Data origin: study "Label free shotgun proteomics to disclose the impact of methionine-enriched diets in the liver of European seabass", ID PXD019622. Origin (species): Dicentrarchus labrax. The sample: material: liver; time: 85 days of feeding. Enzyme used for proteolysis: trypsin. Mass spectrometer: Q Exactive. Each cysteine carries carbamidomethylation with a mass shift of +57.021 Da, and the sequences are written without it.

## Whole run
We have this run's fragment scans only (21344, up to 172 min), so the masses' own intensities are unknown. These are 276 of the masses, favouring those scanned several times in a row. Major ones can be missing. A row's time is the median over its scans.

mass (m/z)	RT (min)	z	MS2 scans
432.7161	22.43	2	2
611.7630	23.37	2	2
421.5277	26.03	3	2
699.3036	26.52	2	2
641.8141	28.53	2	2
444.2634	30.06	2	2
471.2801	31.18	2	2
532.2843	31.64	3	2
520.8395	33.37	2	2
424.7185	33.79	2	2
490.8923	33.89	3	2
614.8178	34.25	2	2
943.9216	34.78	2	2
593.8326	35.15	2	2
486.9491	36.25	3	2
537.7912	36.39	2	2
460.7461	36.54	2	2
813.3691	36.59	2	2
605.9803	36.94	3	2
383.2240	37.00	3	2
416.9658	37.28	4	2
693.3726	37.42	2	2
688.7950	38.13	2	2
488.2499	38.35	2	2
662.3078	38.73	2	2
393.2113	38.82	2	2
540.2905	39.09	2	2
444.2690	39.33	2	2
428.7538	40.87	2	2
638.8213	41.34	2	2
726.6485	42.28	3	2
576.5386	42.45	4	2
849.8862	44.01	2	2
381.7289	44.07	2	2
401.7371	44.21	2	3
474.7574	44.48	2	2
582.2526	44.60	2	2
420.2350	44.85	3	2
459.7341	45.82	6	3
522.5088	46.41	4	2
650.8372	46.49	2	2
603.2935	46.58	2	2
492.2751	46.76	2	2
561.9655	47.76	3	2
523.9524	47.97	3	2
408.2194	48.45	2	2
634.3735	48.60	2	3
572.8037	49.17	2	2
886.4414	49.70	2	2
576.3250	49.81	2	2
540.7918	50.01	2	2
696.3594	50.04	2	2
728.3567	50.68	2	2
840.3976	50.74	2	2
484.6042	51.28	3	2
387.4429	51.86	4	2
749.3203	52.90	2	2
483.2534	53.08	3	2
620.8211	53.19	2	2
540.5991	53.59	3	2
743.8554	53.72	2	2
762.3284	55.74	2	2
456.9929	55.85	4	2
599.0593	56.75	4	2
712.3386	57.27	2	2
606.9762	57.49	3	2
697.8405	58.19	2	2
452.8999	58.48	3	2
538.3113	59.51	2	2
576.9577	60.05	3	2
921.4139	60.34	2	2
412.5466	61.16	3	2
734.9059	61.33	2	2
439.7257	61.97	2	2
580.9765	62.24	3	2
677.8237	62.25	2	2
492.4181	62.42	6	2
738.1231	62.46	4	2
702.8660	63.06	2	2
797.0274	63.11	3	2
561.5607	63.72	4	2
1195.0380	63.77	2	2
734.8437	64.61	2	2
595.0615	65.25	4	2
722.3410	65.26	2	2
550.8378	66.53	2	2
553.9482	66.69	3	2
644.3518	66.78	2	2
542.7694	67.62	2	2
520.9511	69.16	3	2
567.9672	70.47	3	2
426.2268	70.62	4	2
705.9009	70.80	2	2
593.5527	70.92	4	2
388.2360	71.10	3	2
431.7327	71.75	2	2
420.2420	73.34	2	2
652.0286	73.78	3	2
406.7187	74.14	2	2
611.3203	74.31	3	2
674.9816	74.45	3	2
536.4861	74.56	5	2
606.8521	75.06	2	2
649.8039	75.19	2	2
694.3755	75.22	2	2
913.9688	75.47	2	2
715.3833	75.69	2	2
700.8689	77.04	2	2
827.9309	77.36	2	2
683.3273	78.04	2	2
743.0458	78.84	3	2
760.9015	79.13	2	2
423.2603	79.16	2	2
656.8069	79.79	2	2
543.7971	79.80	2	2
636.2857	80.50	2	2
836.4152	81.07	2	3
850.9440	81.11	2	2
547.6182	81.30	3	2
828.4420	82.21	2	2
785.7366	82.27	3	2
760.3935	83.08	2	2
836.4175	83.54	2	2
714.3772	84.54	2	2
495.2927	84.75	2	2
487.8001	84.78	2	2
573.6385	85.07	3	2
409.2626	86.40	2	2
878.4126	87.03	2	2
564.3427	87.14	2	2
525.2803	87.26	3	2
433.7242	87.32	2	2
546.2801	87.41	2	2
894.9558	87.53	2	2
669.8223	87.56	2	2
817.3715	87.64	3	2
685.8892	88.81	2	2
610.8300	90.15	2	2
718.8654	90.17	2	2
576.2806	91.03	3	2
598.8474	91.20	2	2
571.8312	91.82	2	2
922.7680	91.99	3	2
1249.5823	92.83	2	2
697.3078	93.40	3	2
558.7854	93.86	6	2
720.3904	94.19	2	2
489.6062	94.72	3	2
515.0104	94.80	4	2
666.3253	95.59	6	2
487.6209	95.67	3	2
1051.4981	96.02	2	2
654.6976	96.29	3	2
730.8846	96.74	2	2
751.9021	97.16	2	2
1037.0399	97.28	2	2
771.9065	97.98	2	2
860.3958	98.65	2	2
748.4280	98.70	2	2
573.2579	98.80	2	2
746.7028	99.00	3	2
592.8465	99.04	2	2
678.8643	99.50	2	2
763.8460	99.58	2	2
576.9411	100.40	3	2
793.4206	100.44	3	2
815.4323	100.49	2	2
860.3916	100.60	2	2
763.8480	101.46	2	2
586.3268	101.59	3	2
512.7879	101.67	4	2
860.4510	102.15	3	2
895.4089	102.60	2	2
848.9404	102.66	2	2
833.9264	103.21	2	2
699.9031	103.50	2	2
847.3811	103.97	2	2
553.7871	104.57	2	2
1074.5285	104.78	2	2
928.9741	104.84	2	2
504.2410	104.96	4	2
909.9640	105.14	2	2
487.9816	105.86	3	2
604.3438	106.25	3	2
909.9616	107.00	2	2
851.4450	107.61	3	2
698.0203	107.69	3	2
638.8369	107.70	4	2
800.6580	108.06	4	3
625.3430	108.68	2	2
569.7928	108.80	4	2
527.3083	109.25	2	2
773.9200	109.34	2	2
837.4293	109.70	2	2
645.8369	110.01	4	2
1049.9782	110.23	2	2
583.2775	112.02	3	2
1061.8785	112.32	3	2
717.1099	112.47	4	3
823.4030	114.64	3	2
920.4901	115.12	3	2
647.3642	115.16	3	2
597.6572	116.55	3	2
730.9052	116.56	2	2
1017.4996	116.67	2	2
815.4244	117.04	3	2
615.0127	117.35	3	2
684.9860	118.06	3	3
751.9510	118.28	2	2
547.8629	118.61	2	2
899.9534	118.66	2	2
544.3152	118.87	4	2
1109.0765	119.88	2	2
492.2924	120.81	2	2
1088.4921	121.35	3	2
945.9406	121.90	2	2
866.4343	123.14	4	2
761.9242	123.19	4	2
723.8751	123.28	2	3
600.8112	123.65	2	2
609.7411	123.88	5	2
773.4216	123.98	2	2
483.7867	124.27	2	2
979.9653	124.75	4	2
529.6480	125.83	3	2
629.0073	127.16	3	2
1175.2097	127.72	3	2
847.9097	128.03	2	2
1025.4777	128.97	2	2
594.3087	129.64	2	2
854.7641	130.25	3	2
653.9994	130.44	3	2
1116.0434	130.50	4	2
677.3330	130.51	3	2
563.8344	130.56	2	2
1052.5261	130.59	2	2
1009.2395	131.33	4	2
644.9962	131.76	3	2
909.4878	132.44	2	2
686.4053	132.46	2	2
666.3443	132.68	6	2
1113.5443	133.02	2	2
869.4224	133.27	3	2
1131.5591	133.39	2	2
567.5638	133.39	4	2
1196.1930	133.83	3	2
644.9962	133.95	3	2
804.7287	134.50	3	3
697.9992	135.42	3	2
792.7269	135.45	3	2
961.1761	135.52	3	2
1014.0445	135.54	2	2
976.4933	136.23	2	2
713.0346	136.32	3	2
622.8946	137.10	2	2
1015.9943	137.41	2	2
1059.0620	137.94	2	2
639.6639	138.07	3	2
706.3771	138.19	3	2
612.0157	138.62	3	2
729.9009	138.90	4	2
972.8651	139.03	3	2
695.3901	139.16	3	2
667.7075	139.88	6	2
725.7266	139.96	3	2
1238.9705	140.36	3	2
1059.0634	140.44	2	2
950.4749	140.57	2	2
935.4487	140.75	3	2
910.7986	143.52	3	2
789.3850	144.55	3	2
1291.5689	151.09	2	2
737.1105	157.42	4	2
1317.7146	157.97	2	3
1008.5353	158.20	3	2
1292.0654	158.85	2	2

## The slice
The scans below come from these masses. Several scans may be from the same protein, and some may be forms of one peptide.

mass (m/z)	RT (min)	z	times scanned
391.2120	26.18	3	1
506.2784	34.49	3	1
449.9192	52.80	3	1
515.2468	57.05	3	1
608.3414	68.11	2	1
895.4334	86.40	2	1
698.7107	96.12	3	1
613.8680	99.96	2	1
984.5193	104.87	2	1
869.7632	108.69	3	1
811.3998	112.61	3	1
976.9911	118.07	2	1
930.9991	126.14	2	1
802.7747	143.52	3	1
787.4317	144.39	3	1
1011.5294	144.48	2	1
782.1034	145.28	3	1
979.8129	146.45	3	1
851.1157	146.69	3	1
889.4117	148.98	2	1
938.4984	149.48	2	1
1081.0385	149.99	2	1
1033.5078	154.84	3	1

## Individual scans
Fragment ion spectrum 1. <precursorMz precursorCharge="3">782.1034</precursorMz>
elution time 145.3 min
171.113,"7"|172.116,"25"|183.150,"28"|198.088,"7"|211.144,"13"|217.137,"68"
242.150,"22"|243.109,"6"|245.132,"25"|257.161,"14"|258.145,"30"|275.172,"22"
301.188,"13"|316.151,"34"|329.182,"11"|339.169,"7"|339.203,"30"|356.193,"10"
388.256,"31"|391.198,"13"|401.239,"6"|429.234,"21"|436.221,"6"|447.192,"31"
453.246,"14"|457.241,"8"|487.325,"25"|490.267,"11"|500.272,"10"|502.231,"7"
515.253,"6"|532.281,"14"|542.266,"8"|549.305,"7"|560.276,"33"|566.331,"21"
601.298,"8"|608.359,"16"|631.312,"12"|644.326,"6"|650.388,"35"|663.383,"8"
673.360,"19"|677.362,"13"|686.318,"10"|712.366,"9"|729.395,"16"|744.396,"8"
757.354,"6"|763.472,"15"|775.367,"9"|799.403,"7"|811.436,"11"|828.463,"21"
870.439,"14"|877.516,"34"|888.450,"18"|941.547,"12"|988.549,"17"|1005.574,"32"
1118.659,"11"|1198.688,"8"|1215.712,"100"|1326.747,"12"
Fragment ions: 275.172 is y2, 388.256 is y3, 487.325 is y4, 650.388 is y5, 763.472 is y6, 877.516 is y7, 1005.574 is y8, 1118.659 is y9, 1215.712 is y10, 608.359 is y10++, 245.132 is b2, 447.192 is b4, 560.276 is b5, 673.360 is b6, 744.396 is b7, 888.450 is b9, 257.161 is y2-H2O, 258.145 is y2-NH3, 988.549 is y8-NH3, 1198.688 is y10-NH3, 1326.747 is y11-NH3, 542.266 is b5-H2O, 870.439 is b9-H2O, 217.137 is a2, 532.281 is a5, 171.113 is internal GI, 183.150 is internal PL-CO, 211.144 is internal PL, 242.150 is internal IQ, 243.109 is internal QN, 316.151 is internal ISD, 329.182 is internal IASG, 339.203 is internal IQP, 356.193 is internal LQN, 391.198 is internal NLY, 429.234 is internal ISDL, 453.246 is internal PLQN, 490.267 is internal NLYV, 566.331 is internal PLQNL, 729.395 is internal PLQNLY
Potential peptides:
  MISDLIASGIQPLQNLYVIQK | 0.99
Source protein: Maleylacetoacetate isomerase (gstz1, A0A8P4G375)

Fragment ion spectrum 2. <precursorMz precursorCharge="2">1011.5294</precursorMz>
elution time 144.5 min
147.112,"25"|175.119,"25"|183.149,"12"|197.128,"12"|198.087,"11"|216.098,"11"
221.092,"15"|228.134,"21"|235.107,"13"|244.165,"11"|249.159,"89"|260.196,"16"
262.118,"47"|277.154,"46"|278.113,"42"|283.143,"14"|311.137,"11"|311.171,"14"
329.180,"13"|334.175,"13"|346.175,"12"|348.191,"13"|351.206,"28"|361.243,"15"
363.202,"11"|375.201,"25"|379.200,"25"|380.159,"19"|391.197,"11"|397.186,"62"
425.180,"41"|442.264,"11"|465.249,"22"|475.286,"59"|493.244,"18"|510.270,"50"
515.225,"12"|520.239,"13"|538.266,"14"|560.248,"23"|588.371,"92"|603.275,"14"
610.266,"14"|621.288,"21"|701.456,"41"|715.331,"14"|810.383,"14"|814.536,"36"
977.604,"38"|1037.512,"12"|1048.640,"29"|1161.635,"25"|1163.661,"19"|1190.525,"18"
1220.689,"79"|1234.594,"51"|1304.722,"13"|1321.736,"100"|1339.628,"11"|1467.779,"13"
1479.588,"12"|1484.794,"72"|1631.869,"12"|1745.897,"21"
Fragment ions: 147.112 is y1, 260.196 is y2, 361.243 is y3, 475.286 is y4, 588.371 is y5, 701.456 is y6, 814.536 is y7, 977.604 is y8, 1048.640 is y9, 1163.661 is y10, 1220.689 is y11, 1321.736 is y12, 1484.794 is y13, 1631.869 is y14, 1745.897 is y16, 277.154 is b2, 334.175 is b3, 391.197 is b4, 538.266 is b5, 1467.779 is y13-NH3, 1190.525 is b11-H2O, 249.159 is a2, 363.202 is a4, 510.270 is a5, 198.087 is internal NT-H2O, 216.098 is internal NT, 221.092 is internal YG, 228.134 is internal LN, 235.107 is internal AY, 262.118 is internal GGF, 278.113 is internal YGG, 283.143 is internal FY-CO, 311.137 is internal FY, 311.171 is internal LNT-H2O, 329.180 is internal LNT, 348.191 is internal AYL, 425.180 is internal YGGF, 442.264 is internal ILNT
Potential peptides:
  LYGGFYTGDAYLILNTIK | 0.99
Source protein: Gelsolin (gsna, A0A8C4GNV4)

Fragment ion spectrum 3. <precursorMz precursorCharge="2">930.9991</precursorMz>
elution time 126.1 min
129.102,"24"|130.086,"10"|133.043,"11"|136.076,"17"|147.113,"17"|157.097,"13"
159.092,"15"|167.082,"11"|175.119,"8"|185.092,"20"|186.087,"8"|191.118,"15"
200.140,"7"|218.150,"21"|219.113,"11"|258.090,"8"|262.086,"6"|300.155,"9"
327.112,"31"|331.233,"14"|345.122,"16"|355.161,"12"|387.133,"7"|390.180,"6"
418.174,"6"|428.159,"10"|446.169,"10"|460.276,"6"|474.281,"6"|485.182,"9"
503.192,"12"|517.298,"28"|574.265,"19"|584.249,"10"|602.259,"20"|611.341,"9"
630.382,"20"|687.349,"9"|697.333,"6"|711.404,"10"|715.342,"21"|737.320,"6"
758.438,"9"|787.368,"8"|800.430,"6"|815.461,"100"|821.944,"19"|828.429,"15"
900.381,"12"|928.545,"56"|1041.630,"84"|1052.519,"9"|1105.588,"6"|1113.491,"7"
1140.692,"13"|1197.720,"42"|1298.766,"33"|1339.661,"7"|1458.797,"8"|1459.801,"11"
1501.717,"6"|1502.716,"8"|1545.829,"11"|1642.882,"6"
Fragment ions: 147.113 is y1, 218.150 is y2, 331.233 is y3, 460.276 is y4, 517.298 is y5, 630.382 is y6, 758.438 is y7, 815.461 is y8, 928.545 is y9, 1041.630 is y10, 1140.692 is y11, 1197.720 is y12, 1298.766 is y13, 1458.797 is y14, 1545.829 is y15, 1642.882 is y16, 821.944 is y16++, 219.113 is b2, 129.102 is y1-H2O, 130.086 is y1-NH3, 200.140 is y2-H2O, 191.118 is a2, 157.097 is internal GV, 167.082 is internal PS-H2O, 185.092 is internal PS, 186.087 is internal GQ, 262.086 is internal CT, 300.155 is internal LGE, 327.112 is internal PSC-H2O, 345.122 is internal PSC, 418.174 is internal CTGV, 446.169 is internal PSCT, 503.192 is internal PSCTG, 602.259 is internal PSCTGV, 133.043 is Imm-C(cam), 1459.801 is y14 isotope
Potential peptides:
  FAPSCTGVLLGQLGEIAK | 0.99
Source protein: Guanine deaminase (gda, A0A8P4KJT6)
Apparently also in the isolation window: LHQDQDYPCEVVGSWNTWYGEQDQAVHLWR, 4+, precursor 929.92. Ions: 175.119 is y1, 474.281 is y3, 611.341 is y4, 737.320 is b6, 900.381 is b7, 1501.717 is y12

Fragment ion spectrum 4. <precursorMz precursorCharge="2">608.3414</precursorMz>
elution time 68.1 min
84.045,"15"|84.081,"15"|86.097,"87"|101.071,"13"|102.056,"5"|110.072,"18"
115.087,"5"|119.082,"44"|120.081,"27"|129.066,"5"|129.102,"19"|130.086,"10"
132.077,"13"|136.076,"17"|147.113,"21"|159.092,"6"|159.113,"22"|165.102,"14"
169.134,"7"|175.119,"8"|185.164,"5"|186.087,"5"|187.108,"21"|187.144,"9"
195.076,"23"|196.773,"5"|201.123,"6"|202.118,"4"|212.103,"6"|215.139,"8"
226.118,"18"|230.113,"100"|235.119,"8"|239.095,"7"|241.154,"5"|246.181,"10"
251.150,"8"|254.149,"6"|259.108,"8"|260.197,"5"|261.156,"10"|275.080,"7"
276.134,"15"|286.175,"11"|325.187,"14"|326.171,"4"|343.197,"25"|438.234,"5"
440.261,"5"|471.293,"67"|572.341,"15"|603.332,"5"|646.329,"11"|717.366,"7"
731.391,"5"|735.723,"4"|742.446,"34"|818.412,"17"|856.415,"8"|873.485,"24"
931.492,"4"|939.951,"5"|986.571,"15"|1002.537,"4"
Fragment ions: 147.113 is y1, 246.181 is y2, 471.293 is y4, 572.341 is y5, 742.446 is y7, 873.485 is y8, 986.571 is y9, 230.113 is b2, 343.197 is b3, 129.102 is y1-H2O, 130.086 is y1-NH3, 212.103 is b2-H2O, 325.187 is b3-H2O, 326.171 is b3-NH3, 202.118 is a2, 187.144 is internal LT-CO, 215.139 is internal LT, 226.118 is internal PQ, 84.045 is Imm-Q-NH3, 84.081 is Imm-K-NH3, 86.097 is Imm-L/I, 101.071 is Imm-Q
Potential peptides:
  TQLMGLTPQVK | 0.99
Source protein: E3 UFM1-protein ligase 1 (ufl1, A0A8C4GM53)

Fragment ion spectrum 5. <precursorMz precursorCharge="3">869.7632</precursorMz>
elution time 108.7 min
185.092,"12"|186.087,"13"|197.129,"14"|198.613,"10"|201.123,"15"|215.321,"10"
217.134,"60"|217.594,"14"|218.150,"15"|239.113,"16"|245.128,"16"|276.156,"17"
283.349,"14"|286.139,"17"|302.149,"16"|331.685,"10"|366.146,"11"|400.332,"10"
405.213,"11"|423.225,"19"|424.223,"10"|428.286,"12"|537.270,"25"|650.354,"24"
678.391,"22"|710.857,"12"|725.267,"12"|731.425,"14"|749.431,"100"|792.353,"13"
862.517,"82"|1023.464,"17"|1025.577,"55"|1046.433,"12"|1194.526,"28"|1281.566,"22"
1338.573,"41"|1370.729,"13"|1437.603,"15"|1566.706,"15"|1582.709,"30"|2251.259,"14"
Fragment ions: 276.156 is y2, 423.225 is y3, 537.270 is y4, 650.354 is y5, 1023.464 is y8, 1194.526 is y10, 1281.566 is y11, 1338.573 is y12, 1582.709 is y14, 678.391 is b6, 749.431 is b7, 862.517 is b8, 1025.577 is b9, 405.213 is y3-H2O, 217.134 is b4-H2O++, 731.425 is b7-H2O, 201.123 is internal TV, 239.113 is internal HT, 245.128 is internal PF, 302.149 is internal PFG
Potential peptides:
  VLHTVQALYPFGSGNDEELNFEK | 0.99
Source protein: Cytoplasmic protein (NCK1, E6ZIW9)

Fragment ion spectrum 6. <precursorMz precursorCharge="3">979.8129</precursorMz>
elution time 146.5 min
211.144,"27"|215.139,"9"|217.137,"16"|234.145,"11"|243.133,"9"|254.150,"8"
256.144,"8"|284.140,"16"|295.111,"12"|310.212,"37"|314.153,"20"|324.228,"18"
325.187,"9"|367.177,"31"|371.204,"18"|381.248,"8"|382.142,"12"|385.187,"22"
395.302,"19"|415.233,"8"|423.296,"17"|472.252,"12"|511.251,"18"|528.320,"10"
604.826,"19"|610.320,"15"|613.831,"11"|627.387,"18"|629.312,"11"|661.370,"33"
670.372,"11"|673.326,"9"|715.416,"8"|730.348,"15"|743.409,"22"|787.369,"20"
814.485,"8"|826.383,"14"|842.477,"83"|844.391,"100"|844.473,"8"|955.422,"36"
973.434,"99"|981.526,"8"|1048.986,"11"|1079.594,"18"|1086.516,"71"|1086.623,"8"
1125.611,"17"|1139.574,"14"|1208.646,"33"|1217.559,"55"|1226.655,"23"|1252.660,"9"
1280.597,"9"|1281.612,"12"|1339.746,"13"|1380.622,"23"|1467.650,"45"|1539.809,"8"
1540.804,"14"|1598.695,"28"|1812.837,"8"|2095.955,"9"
Fragment ions: 234.145 is y2, 371.204 is y3, 472.252 is y4, 673.326 is y6, 730.348 is y7, 787.369 is y8, 844.391 is y9, 973.434 is y10, 1086.516 is y11, 1217.559 is y12, 1380.622 is y13, 1467.650 is y14, 1598.695 is y15, 1812.837 is y17, 2095.955 is y19, 310.212 is b3, 423.296 is b4, 627.387 is b6, 842.477 is b9, 1125.611 is b11, 1226.655 is b12, 1339.746 is b13, 385.187 is y8-H2O++, 826.383 is y9-H2O, 955.422 is y10-H2O, 1208.646 is b12-H2O, 1539.809 is b15-H2O, 395.302 is a4, 814.485 is a9, 211.144 is internal PL, 215.139 is internal TL, 243.133 is internal IE, 256.144 is internal PW-CO, 284.140 is internal PW, 295.111 is internal YM, 324.228 is internal PLI, 381.248 is internal PLIG, 382.142 is internal MSY, 528.320 is internal PLIGF, 629.312 is internal PWTLM, 1540.804 is b15-H2O isotope
Potential peptides:
  VPLIGFSGAPWTLMSYMIEGGGSNTHSK | 0.95
Source protein: Uroporphyrinogen decarboxylase (urod, A0A8C4GTP4)

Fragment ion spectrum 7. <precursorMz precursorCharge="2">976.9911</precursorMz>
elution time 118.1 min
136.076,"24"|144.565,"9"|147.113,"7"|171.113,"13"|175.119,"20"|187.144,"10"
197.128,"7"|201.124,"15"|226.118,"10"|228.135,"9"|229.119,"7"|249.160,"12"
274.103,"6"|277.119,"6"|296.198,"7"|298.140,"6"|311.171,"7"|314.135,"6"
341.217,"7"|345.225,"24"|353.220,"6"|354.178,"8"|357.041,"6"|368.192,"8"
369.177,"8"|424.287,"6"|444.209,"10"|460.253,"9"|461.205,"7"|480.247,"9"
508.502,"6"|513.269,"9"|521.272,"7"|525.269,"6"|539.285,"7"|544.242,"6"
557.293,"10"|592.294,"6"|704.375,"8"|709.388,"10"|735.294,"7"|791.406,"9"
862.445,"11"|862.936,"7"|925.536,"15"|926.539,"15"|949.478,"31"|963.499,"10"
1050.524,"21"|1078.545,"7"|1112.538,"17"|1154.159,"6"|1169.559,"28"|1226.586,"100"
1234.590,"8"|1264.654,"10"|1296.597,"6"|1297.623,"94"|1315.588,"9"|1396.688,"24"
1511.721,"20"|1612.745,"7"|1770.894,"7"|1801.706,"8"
Fragment ions: 175.119 is y1, 345.225 is y3, 460.253 is y4, 704.375 is y6, 791.406 is y7, 862.445 is y8, 949.478 is y9, 1112.538 is y10, 1169.559 is y11, 1226.586 is y12, 1297.623 is y13, 1396.688 is y14, 1511.721 is y15, 1612.745 is y16, 171.113 is b2, 341.217 is b4, 557.293 is b6, 539.285 is b6-H2O, 709.388 is b8-H2O, 201.124 is internal LD-CO, 228.135 is internal GLG, 229.119 is internal LD, 274.103 is internal GTD, 136.076 is Imm-Y
Potential peptides:
  LGLGTDVAGGYSASMLDAVR | 0.99
Source protein: Guanine deaminase (gda, A0A8P4KJT6)

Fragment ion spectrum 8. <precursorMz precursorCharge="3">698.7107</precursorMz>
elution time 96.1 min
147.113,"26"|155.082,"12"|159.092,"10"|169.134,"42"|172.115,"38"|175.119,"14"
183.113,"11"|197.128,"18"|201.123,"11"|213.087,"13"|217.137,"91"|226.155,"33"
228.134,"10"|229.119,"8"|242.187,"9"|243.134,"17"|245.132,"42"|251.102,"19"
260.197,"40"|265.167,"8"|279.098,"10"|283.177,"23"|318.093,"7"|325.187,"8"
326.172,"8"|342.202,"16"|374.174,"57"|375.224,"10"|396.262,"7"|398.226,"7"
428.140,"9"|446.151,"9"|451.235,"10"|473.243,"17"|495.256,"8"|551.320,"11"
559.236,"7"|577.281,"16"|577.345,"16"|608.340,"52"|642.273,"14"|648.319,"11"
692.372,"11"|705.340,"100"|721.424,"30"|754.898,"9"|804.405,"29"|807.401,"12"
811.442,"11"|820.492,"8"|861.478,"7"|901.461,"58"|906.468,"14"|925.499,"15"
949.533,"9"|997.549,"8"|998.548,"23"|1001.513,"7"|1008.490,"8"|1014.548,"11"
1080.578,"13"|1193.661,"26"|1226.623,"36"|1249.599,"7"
Fragment ions: 147.113 is y1, 260.197 is y2, 375.224 is y3, 577.281 is y5, 648.319 is y6, 705.340 is y7, 804.405 is y8, 901.461 is y9, 451.235 is y9++, 1014.548 is y10, 1226.623 is y12, 754.898 is y15++, 811.442 is y16++, 925.499 is y18++, 245.132 is b2, 374.174 is b3, 473.243 is b4, 1080.578 is b10, 1193.661 is b11, 242.187 is y2-H2O, 217.137 is a2, 155.082 is internal GP, 169.134 is internal PV-CO, 197.128 is internal PV, 201.123 is internal EV-CO, 213.087 is internal PD, 226.155 is internal PK, 228.134 is internal VGA, 229.119 is internal EV, 243.134 is internal LE, 283.177 is internal GPK, 318.093 is internal SDD, 325.187 is internal PVGA, 326.172 is internal PDL, 342.202 is internal LEV, 396.262 is internal LGPK, 551.320 is internal PKPDL
Potential peptides:
  MLEVLGPKPDLPVGASDDIK | 0.99
Source protein: Gelsolin (gsna, A0A8C4GNV4)

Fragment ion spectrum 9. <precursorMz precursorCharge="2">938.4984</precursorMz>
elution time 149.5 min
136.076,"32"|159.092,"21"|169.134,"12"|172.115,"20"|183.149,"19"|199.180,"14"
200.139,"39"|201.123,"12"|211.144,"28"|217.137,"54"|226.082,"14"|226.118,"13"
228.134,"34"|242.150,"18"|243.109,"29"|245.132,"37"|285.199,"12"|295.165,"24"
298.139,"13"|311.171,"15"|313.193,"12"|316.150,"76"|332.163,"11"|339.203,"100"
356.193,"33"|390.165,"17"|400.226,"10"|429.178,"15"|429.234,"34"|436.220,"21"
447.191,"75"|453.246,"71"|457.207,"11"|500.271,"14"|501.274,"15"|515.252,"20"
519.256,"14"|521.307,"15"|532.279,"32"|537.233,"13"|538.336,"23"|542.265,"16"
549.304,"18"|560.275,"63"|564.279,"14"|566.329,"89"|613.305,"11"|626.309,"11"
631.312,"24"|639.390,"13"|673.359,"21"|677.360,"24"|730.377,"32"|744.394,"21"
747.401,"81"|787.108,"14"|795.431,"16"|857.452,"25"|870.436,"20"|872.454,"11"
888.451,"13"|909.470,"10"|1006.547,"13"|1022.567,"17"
Compared with scan 1, this peptide measures about 468.31 Da lighter. The peaks in common include scan 1's b2, b4, b5, b6, b7 and b9. Moved by the same mass: that scan's y6 to 295.165 (y2 here), y10 to 747.401 (y6 here).
Fragment ions: 295.165 is y2, 747.401 is y6, 245.132 is b2, 332.163 is b3, 447.191 is b4, 560.275 is b5, 673.359 is b6, 744.394 is b7, 888.451 is b9, 519.256 is y4-H2O, 730.377 is y6-NH3, 429.178 is b4-H2O, 542.265 is b5-H2O, 870.436 is b9-H2O, 217.137 is a2, 532.279 is a5, 298.139 is internal ISD-H2O, 316.150 is internal ISD, 339.203 is internal IQP, 356.193 is internal LQN, 429.234 is internal ISDL, 453.246 is internal PLQN, 566.329 is internal PLQNL, 136.076 is Imm-Y
Potential peptides:
  MISDLIASGIQPLQNLY | 0.99
Source protein: Maleylacetoacetate isomerase (gstz1, A0A8P4G375)

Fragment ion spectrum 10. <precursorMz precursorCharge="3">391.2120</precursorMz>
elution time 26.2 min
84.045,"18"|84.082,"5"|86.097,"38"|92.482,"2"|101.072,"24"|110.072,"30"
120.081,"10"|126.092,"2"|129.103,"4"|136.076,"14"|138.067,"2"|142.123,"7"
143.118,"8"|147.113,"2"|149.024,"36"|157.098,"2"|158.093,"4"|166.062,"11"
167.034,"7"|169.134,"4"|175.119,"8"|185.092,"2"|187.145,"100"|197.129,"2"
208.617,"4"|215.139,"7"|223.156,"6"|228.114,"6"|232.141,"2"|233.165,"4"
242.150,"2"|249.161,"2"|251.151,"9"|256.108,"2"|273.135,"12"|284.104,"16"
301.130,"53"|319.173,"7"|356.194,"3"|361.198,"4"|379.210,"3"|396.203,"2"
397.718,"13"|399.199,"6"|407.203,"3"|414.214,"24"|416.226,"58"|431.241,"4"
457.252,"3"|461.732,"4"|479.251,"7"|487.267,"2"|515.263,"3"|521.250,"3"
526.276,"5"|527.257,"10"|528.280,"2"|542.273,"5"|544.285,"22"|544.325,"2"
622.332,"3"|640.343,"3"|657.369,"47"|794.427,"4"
Fragment ions: 175.119 is y1, 232.141 is y2, 319.173 is y3, 416.226 is y4, 208.617 is y4++, 544.285 is y5, 657.369 is y6, 794.427 is y7, 397.718 is y7++, 479.251 is y8++, 215.139 is b2, 515.263 is b4, 158.093 is y1-NH3, 399.199 is y4-NH3, 526.276 is y5-H2O, 527.257 is y5-NH3, 640.343 is y6-NH3, 197.129 is b2-H2O, 187.145 is a2, 487.267 is a4, 157.098 is internal PS-CO, 185.092 is internal PS, 223.156 is internal HL-CO, 242.150 is internal LQ, 251.151 is internal HL, 273.135 is internal YH-CO, 301.130 is internal YH, 379.210 is internal HLQ, 414.214 is internal IYH, 542.273 is internal YHLQ, 84.045 is Imm-Q-NH3, 86.097 is Imm-L/I, 101.072 is Imm-Q, 110.072 is Imm-H, 136.076 is Imm-Y
Potential peptides:
  TIYHLQPSGR | 0.99
Source protein: S-adenosylmethionine synthase (mat1a, A0A8C4D990)

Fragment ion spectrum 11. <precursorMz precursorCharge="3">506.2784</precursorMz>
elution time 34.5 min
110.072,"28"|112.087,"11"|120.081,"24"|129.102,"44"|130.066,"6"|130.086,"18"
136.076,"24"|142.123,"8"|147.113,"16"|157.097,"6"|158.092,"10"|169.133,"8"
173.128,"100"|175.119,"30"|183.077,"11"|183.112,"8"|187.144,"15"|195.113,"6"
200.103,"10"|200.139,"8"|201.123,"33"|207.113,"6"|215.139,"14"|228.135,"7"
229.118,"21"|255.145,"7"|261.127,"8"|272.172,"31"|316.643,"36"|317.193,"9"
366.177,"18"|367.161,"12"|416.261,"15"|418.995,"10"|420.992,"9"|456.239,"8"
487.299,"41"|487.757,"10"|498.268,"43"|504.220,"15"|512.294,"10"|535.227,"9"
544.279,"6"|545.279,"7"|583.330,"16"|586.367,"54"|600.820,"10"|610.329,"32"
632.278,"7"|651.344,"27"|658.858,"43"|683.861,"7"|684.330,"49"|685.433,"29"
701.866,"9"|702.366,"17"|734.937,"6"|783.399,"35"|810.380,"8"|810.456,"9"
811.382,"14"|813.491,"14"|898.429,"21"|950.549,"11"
Fragment ions: 175.119 is y1, 317.193 is y3, 416.261 is y4, 487.299 is y5, 586.367 is y6, 685.433 is y7, 813.491 is y8, 950.549 is y9, 610.329 is y12++, 658.858 is y13++, 201.123 is b2, 600.820 is b12++, 158.092 is y1-NH3, 183.112 is b2-H2O, 173.128 is a2, 367.161 is internal PPGD, 504.220 is internal PPGDH, 535.227 is internal PGDHQ, 632.278 is internal PPGDHQ, 110.072 is Imm-H, 112.087 is Imm-R-NH3
Potential peptides:
  SLPPGDHQVVAVAAR | 0.99
Source protein: Trans-1,2-dihydrobenzene-1,2-diol dehydrogenase (dhdh.2, A0A8P4K8B3)

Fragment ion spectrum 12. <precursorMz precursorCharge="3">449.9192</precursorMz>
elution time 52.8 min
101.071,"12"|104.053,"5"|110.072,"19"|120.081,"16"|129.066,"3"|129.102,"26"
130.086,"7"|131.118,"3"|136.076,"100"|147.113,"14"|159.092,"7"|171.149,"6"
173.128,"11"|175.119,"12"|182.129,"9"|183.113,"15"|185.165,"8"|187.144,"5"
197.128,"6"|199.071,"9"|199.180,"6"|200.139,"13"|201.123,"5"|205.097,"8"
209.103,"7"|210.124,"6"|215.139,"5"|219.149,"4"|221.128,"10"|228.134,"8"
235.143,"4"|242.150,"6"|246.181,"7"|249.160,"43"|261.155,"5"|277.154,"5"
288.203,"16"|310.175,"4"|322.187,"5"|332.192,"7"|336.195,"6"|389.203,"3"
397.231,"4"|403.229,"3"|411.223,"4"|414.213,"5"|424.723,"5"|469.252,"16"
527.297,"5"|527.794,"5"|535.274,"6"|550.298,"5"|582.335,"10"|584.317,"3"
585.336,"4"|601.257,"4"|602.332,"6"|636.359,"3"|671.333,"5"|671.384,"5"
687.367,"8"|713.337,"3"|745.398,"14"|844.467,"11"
Fragment ions: 147.113 is y1, 261.155 is y2, 332.192 is y3, 469.252 is y4, 582.335 is y5, 745.398 is y6, 844.467 is y7, 277.154 is b2, 129.102 is y1-H2O, 130.086 is y1-NH3, 585.336 is b5-H2O, 249.160 is a2, 200.139 is internal QV-CO, 209.103 is internal HA, 228.134 is internal QV, 242.150 is internal IQ, 322.187 is internal LHA, 414.213 is internal YLH, 101.071 is Imm-Q, 110.072 is Imm-H, 136.076 is Imm-Y
Potential peptides:
  YIQVVYLHANK | 0.99
Source protein: Decorin (dcn, A0A8C4P0V5)

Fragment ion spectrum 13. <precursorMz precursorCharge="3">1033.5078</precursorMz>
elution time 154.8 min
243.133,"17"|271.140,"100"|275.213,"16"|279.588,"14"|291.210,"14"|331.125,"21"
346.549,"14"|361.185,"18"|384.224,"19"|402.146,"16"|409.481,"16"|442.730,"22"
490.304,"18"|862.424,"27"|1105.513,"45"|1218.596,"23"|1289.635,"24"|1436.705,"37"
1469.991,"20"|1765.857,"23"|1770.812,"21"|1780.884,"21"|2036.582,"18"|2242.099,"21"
Fragment ions: 862.424 is y7, 1105.513 is y10, 1218.596 is y11, 1289.635 is y12, 1436.705 is y13, 1765.857 is y16, 2242.099 is y20, 271.140 is b3, 384.224 is b4, 243.133 is internal IE
Potential peptides:
  AQALMDNIDTFIESLFALAGDEDSEVRK | 0.90
Source protein: a variant or close relative of Importin N-terminal domain-containing protein (A0A8P4KL75)

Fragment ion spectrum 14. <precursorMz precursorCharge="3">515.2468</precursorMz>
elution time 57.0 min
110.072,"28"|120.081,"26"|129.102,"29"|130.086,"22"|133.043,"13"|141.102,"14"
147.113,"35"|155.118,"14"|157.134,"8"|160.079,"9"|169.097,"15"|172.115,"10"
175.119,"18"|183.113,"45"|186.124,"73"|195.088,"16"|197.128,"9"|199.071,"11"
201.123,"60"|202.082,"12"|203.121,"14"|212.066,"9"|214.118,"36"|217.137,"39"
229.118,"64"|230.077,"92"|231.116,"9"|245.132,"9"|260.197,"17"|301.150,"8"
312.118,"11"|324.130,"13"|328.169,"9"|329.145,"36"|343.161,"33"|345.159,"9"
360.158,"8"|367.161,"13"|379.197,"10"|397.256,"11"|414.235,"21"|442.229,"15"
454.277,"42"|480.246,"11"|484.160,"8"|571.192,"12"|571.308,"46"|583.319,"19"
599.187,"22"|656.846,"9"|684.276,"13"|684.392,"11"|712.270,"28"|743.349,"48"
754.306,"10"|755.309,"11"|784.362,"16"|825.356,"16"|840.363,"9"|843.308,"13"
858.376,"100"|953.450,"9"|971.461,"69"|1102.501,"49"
Fragment ions: 147.113 is y1, 260.197 is y2, 397.256 is y3, 454.277 is y4, 583.319 is y5, 743.349 is y6, 858.376 is y7, 971.461 is y8, 1102.501 is y9, 229.118 is b2, 343.161 is b3, 442.229 is b4, 129.102 is y1-H2O, 130.086 is y1-NH3, 840.363 is y7-H2O, 953.450 is y8-H2O, 784.362 is b7-NH3, 201.123 is a2, 414.235 is a4, 186.124 is internal NV-CO, 195.088 is internal GH, 202.082 is internal DN-CO, 203.121 is internal VM-CO, 214.118 is internal NV, 217.137 is internal ML-CO, 230.077 is internal DN, 231.116 is internal VM, 245.132 is internal ML, 324.130 is internal EGH, 329.145 is internal DNV, 345.159 is internal NVM, 360.158 is internal MLD, 484.160 is internal CEGH, 110.072 is Imm-H, 133.043 is Imm-C(cam)
Potential peptides:
  LDNVMLDCEGHIK | 0.99
Source protein: Protein kinase C (prkcaa, A0A8C4HHG7)

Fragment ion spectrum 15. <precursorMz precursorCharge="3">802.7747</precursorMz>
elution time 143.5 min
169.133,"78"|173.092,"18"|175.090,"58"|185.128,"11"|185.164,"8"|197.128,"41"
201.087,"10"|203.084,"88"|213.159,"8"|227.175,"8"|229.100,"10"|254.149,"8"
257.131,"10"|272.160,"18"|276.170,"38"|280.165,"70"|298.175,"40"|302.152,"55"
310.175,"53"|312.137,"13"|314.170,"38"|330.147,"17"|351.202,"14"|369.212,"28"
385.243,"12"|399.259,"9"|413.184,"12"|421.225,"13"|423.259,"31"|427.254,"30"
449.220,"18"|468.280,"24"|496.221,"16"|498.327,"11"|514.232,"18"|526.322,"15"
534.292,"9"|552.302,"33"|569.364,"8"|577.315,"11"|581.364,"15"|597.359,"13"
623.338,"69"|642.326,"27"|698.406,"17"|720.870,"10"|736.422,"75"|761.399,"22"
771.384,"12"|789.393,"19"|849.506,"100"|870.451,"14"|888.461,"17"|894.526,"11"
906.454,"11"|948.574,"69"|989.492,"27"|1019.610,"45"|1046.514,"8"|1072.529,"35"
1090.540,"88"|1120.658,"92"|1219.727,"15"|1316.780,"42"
Fragment ions: no ion series assigned
Potential peptides: no reliable match

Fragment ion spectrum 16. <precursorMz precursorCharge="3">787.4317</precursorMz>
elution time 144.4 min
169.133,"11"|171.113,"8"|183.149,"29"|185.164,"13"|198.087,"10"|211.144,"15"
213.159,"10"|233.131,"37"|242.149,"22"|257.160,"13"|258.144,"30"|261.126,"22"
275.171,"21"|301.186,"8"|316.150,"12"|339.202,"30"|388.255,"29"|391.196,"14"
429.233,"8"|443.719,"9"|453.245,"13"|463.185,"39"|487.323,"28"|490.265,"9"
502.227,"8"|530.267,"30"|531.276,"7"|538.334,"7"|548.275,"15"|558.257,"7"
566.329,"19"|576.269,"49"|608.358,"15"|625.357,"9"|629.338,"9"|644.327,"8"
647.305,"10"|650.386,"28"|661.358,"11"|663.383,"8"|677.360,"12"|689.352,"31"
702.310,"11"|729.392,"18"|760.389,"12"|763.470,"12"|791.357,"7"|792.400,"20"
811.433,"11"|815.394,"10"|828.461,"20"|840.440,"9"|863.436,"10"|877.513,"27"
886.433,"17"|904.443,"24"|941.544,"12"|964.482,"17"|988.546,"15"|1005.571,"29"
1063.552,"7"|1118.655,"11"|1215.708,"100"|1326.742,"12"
Relative to scan 1, the neutral mass is about 15.98 Da heavier. The peaks in common include scan 1's y4, y5, y6, y7, y8, y9, y10 and y10++. Moved by the same mass: scan 1's b4 to 463.185, b5 to 576.269, b6 to 689.352, b7 to 760.389, b9 to 904.443.
Fragment ions: 275.171 is y2, 388.255 is y3, 487.323 is y4, 650.386 is y5, 763.470 is y6, 877.513 is y7, 1005.571 is y8, 1118.655 is y9, 1215.708 is y10, 608.358 is y10++, 261.126 is b2, 463.185 is b4, 576.269 is b5, 689.352 is b6, 760.389 is b7, 904.443 is b9, 257.160 is y2-H2O, 258.144 is y2-NH3, 988.546 is y8-NH3, 1326.742 is y11-NH3, 558.257 is b5-H2O, 625.357 is b6-CH4SO, 840.440 is b9-CH4SO, 886.433 is b9-H2O, 233.131 is a2, 548.275 is a5, 661.358 is a6, 171.113 is internal GI, 183.149 is internal PL-CO, 185.164 is internal VI-CO, 211.144 is internal PL, 213.159 is internal VI, 242.149 is internal IQ, 316.150 is internal ISD, 339.202 is internal IQP, 391.196 is internal NLY, 429.233 is internal ISDL, 453.245 is internal PLQN, 490.265 is internal NLYV, 566.329 is internal PLQNL, 729.392 is internal PLQNLY
Potential peptides:
  M[+15.9949]ISDLIASGIQPLQNLYVIQK | 0.99
Source protein: Maleylacetoacetate isomerase (gstz1, A0A8P4G375)

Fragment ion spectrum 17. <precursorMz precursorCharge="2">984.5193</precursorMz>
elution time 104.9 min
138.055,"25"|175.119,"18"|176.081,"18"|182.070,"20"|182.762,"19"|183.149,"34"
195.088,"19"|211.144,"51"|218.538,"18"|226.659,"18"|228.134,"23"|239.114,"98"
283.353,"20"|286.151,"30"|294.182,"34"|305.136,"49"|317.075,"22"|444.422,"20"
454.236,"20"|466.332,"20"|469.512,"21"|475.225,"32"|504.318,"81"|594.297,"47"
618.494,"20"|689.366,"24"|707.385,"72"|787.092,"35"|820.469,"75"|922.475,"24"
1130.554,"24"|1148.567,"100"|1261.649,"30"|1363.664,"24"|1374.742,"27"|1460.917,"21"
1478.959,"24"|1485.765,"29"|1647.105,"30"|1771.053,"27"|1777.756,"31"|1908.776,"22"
Fragment ions: 294.182 is y2, 504.318 is y4, 922.475 is y8, 1148.567 is y10, 1261.649 is y11, 1374.742 is y12, 239.114 is b2, 594.297 is b5, 707.385 is b6, 820.469 is b7, 1363.664 is b12, 1130.554 is y10-H2O, 1485.765 is y13-NH3, 183.149 is internal LP-CO, 211.144 is internal LP, 228.134 is internal QV
Potential peptides:
  HTQVQILPEMGETPLFK | 0.99
Source protein: Gelsolin (gsna, A0A8C4GNV4)

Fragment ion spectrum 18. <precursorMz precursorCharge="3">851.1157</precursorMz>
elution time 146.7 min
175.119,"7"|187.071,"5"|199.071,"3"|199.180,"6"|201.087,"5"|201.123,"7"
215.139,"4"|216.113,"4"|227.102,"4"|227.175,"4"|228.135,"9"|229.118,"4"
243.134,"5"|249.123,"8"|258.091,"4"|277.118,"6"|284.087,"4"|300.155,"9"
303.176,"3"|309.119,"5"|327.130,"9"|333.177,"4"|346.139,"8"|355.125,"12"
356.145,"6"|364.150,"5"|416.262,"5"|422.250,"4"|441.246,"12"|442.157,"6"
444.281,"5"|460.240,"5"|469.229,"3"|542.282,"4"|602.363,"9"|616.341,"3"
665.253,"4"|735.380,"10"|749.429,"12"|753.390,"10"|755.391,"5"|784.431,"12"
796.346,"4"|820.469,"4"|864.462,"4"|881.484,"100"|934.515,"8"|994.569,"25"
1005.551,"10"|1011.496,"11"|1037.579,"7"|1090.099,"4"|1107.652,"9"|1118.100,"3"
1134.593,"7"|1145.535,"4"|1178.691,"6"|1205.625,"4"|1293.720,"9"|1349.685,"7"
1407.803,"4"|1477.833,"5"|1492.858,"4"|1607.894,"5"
Fragment ions: 460.240 is y4, 616.341 is y5, 784.431 is y7, 881.484 is y8, 441.246 is y8++, 994.569 is y9, 1107.652 is y10, 1178.691 is y11, 1293.720 is y12, 1477.833 is y14, 1090.099 is y21++, 187.071 is b2, 864.462 is y8-NH3, 1037.579 is y20-H2O++, 284.087 is b3-NH3, 355.125 is b4-NH3, 442.157 is b5-NH3, 199.180 is internal LL-CO, 201.087 is internal EA, 201.123 is internal LD-CO, 215.139 is internal TL, 227.175 is internal LL, 229.118 is internal LD, 243.134 is internal LE, 300.155 is internal ALD, 422.250 is internal PPAR
Potential peptides:
  EGNASGTTLLEALDAILPPARPTDK isolated at M+1 | 0.90
Source protein: Elongation factor 1-alpha (LOC127358272, A0A8C4GTH8)

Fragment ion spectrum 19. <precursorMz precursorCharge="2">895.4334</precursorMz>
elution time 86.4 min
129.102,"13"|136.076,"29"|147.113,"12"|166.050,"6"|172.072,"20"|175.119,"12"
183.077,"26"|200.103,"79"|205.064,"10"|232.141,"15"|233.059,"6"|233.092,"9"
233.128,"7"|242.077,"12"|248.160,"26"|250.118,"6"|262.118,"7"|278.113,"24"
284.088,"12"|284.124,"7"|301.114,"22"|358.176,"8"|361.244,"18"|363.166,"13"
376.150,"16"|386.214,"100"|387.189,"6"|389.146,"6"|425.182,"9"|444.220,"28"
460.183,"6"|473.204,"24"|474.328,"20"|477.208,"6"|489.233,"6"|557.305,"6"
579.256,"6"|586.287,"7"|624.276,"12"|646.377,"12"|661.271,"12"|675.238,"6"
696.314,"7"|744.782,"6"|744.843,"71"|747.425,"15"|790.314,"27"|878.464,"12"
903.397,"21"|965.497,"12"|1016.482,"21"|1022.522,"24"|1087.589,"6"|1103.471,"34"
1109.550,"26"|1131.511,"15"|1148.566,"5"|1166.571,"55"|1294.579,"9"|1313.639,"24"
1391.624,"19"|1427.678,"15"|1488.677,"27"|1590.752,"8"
Fragment ions: 147.113 is y1, 248.160 is y2, 361.244 is y3, 474.328 is y4, 646.377 is y6, 747.425 is y7, 878.464 is y8, 965.497 is y9, 1022.522 is y10, 1109.550 is y11, 1166.571 is y12, 1313.639 is y13, 1427.678 is y14, 1590.752 is y15, 200.103 is b2, 363.166 is b3, 477.208 is b4, 624.276 is b5, 129.102 is y1-H2O, 1148.566 is y12-H2O, 183.077 is b2-NH3, 460.183 is b4-NH3, 387.189 is internal TGDI, 425.182 is internal YNF, 136.076 is Imm-Y
Potential peptides:
  AQYNFGSGSMTGDIITK | 0.90
Source protein: Desmoglein 2 (LOC127373473, A0A8C4NTE9)

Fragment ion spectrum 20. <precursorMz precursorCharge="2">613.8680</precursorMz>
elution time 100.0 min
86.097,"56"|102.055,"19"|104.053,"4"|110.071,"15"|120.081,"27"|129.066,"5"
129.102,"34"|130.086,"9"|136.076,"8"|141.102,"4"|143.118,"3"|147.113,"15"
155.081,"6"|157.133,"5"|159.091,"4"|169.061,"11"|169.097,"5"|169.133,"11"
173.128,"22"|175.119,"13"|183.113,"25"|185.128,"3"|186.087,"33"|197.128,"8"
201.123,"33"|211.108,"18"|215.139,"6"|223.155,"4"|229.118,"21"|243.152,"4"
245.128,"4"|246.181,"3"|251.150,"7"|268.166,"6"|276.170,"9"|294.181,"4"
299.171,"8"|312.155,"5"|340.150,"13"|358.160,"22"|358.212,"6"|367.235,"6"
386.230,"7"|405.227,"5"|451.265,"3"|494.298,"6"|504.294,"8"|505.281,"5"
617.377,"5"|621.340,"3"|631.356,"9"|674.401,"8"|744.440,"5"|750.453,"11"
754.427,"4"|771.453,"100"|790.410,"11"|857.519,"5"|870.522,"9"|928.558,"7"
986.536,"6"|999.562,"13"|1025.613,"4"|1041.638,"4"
Fragment ions: 147.113 is y1, 294.181 is y2, 494.298 is y4, 631.356 is y5, 744.440 is y6, 857.519 is y7, 928.558 is y8, 1041.638 is y9, 186.087 is b2, 299.171 is b3, 129.102 is y1-H2O, 130.086 is y1-NH3, 276.170 is y2-H2O, 169.061 is b2-NH3, 358.212 is b7-H2O++, 451.265 is internal LLHS, 86.097 is Imm-L/I, 110.071 is Imm-H, 120.081 is Imm-F
Potential peptides:
  GQLALLHSLFK | 0.99
Source protein: Protein-lysine N-trimethyltransferase SMYD5 (A0A8C4EJX1)
Apparently also in the isolation window: EVEVPGLVVMR, 2+, precursor 614.34. Ions: 175.119 is y1, 229.118 is b2, 358.160 is b3, 405.227 is y3, 504.294 is y4, 617.377 is y5, 674.401 is y6, 771.453 is y7, 870.522 is y8, 999.562 is y9

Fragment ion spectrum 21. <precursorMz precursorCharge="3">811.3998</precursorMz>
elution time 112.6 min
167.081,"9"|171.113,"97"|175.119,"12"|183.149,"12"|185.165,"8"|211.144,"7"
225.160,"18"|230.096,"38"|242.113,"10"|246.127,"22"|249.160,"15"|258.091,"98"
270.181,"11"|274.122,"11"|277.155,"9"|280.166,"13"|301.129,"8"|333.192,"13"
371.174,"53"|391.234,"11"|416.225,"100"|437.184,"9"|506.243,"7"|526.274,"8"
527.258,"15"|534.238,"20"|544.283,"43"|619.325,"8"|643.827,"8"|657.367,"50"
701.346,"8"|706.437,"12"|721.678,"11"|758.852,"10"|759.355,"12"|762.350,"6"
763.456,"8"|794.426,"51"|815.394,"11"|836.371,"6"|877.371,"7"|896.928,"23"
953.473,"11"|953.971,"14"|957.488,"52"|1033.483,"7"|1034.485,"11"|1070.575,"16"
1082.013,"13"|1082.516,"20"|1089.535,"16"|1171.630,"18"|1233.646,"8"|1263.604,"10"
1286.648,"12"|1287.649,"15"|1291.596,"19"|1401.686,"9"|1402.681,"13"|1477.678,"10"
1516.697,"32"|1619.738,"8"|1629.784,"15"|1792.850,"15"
Compared with scan 10, the neutral mass is about 1260.56 Da heavier. Recurring here: that scan's y1, y4, y5, y6 and y7.
Fragment ions: 175.119 is y1, 416.225 is y4, 544.283 is y5, 657.367 is y6, 794.426 is y7, 957.488 is y8, 1070.575 is y9, 1171.630 is y10, 1286.648 is y11, 643.827 is y11++, 1401.686 is y12, 701.346 is y12++, 1516.697 is y13, 758.852 is y13++, 1629.784 is y14, 815.394 is y14++, 1792.850 is y15, 896.928 is y15++, 953.473 is y16++, 1033.483 is y17++, 1082.013 is y18++, 721.678 is y18+++, 171.113 is b2, 270.181 is b3, 526.274 is y5-H2O, 230.096 is internal PC-CO, 242.113 is internal PSG, 246.127 is internal CI-CO, 249.160 is internal IY-CO, 258.091 is internal PC, 274.122 is internal CI, 277.155 is internal IY, 301.129 is internal YH, 371.174 is internal PCI, 437.184 is internal CIY, 534.238 is internal PCIY, 762.350 is internal PCIYLD, 759.355 is y13++ isotope, 953.971 is y16++ isotope, 1082.516 is y18++ isotope, 1287.649 is y11 isotope, 1402.681 is y12 isotope
Potential peptides:
  AVVPCIYLDDDTIYHLQPSGR | 0.99
Source protein: a variant or close relative of S-adenosylmethionine synthase (mat1a, A0A8C4D990)

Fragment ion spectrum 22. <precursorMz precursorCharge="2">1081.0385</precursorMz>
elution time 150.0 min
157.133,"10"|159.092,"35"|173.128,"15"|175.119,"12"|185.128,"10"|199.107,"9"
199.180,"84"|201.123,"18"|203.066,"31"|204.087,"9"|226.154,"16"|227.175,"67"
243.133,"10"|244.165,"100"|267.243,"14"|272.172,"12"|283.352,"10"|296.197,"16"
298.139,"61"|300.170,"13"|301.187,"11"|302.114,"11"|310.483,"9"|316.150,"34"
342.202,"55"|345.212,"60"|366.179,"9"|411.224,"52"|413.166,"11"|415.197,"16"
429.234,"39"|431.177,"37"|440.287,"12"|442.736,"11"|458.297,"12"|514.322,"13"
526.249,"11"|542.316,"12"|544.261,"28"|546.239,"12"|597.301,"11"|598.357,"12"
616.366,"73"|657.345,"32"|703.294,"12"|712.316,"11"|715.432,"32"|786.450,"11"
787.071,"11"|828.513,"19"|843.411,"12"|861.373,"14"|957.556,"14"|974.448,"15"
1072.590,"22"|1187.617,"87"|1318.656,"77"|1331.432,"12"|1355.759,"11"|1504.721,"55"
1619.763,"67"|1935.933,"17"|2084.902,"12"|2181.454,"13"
Fragment ions: 244.165 is y2, 345.212 is y3, 458.297 is y4, 616.366 is y6, 715.432 is y7, 828.513 is y8, 957.556 is y9, 1072.590 is y10, 1187.617 is y11, 1318.656 is y12, 1504.721 is y13, 1619.763 is y14, 227.175 is b2, 342.202 is b3, 429.234 is b4, 542.316 is b5, 657.345 is b6, 226.154 is y2-H2O, 440.287 is y4-H2O, 598.357 is y6-H2O, 411.224 is b4-H2O, 199.180 is a2, 514.322 is a5, 157.133 is internal AL-CO, 173.128 is internal SL-CO, 185.128 is internal AL, 199.107 is internal TP, 201.123 is internal SL, 203.066 is internal DS, 243.133 is internal EL, 298.139 is internal IDS-H2O, 302.114 is internal DW, 316.150 is internal IDS, 415.197 is internal LDW, 431.177 is internal DSLD, 546.239 is internal LDWM, 159.092 is Imm-W
Potential peptides:
  LIDSLDWMDDELVSALTPK | 0.99
Source protein: Fatty acyl-CoA reductase (far1, A0A8C4I1S5)

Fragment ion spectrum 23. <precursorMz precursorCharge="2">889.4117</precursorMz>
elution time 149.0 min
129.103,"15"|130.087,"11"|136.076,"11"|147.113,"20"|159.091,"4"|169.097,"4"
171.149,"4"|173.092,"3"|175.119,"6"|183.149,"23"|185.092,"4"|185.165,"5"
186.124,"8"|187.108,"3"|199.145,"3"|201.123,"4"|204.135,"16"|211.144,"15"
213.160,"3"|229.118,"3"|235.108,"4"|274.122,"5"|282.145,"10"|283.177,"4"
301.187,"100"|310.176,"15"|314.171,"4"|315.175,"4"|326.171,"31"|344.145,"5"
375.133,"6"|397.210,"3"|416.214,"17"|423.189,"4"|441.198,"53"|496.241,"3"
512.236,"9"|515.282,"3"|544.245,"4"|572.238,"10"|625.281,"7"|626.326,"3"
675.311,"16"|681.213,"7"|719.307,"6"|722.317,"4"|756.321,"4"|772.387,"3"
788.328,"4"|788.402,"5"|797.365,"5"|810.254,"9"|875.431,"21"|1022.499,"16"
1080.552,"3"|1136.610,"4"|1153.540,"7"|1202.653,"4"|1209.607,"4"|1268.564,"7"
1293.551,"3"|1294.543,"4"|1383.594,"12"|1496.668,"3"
Fragment ions: 147.113 is y1, 204.135 is y2, 301.187 is y3, 416.214 is y4, 515.282 is y5, 675.311 is y6, 788.402 is y7, 875.431 is y8, 1022.499 is y9, 1153.540 is y10, 1268.564 is y11, 1383.594 is y12, 1496.668 is y13, 797.365 is y14++, 185.092 is b2, 282.145 is b3, 625.281 is b6, 756.321 is b7, 129.103 is y1-H2O, 130.087 is y1-NH3, 186.124 is y2-H2O, 187.108 is y2-NH3, 283.177 is y3-H2O, 169.097 is internal AP, 183.149 is internal PL-CO, 201.123 is internal SL, 211.144 is internal PL, 229.118 is internal LD, 235.108 is internal FS, 274.122 is internal LC, 326.171 is internal PLD, 344.145 is internal LDD, 375.133 is internal CVD, 397.210 is internal APLD, 441.198 is internal PLDD, 572.238 is internal PLDDM, 719.307 is internal PLDDMF
Potential peptides:
  [+42.0106]-AAPLDDMFSLCVDPGK | 0.99
Source protein: Protein-lysine N-trimethyltransferase SMYD5 (A0A8C4EJX1)

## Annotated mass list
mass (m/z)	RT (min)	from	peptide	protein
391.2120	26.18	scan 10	TIYHLQPSGR	mat1a
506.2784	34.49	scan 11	SLPPGDHQVVAVAAR	dhdh.2
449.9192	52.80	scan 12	YIQVVYLHANK	dcn
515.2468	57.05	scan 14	LDNVMLDCEGHIK	prkcaa
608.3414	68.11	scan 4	TQLMGLTPQVK	ufl1
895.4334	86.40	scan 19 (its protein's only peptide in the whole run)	AQYNFGSGSMTGDIITK	Desmoglein 2 (A0A8C4NTE9) (rests on one peptide)
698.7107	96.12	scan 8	MLEVLGPKPDLPVGASDDIK	gsna
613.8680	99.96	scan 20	GQLALLHSLFK	Protein-lysine N-trimethyltransferase SMYD5 (A0A8C4EJX1)
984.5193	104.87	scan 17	HTQVQILPEMGETPLFK	gsna
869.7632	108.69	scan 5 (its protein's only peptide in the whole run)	VLHTVQALYPFGSGNDEELNFEK	NCK1 (rests on one peptide)
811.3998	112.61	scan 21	AVVPCIYLDDDTIYHLQPSGR	a variant or close relative of mat1a
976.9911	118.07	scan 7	LGLGTDVAGGYSASMLDAVR	gda
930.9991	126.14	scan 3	FAPSCTGVLLGQLGEIAK	gda
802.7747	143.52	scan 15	unlabelled	-
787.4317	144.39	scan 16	M[+15.9949]ISDLIASGIQPLQNLYVIQK	gstz1
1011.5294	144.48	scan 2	LYGGFYTGDAYLILNTIK	gsna
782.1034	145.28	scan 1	MISDLIASGIQPLQNLYVIQK	gstz1
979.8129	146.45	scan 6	VPLIGFSGAPWTLMSYMIEGGGSNTHSK	urod
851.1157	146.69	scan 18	EGNASGTTLLEALDAILPPARPTDK isolated at M+1	Elongation factor 1-alpha (A0A8C4GTH8)
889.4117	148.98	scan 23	[+42.0106]-AAPLDDMFSLCVDPGK	Protein-lysine N-trimethyltransferase SMYD5 (A0A8C4EJX1)
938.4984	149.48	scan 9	MISDLIASGIQPLQNLY	gstz1
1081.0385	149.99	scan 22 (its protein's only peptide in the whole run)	LIDSLDWMDDELVSALTPK	far1 (rests on one peptide)
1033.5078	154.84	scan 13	AQALMDNIDTFIESLFALAGDEDSEVRK	a variant or close relative of Importin N-terminal domain-containing protein (A0A8P4KL75)

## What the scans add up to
- Scans 1, 9 and 16: 2 peptides of Maleylacetoacetate isomerase (gstz1, A0A8P4G375). These scans cover residues 102-122 of its 216 residues.
- Scans 2, 8 and 17: 3 peptides of Gelsolin (gsna, A0A8C4GNV4). These scans cover residues 34-51, 219-238 and 323-339 of its 739 residues.
- Scans 3 and 7: 2 peptides of Guanine deaminase (gda, A0A8P4KJT6). These scans cover residues 216-233 and 327-346 of its 461 residues.
- Scans 10 and 21: 2 peptides of S-adenosylmethionine synthase (mat1a, A0A8C4D990) or of its close relatives.
- Scans 20 and 23: 2 peptides of Protein-lysine N-trimethyltransferase SMYD5 (A0A8C4EJX1). These scans cover residues 2-17 and 214-224 of its 445 residues.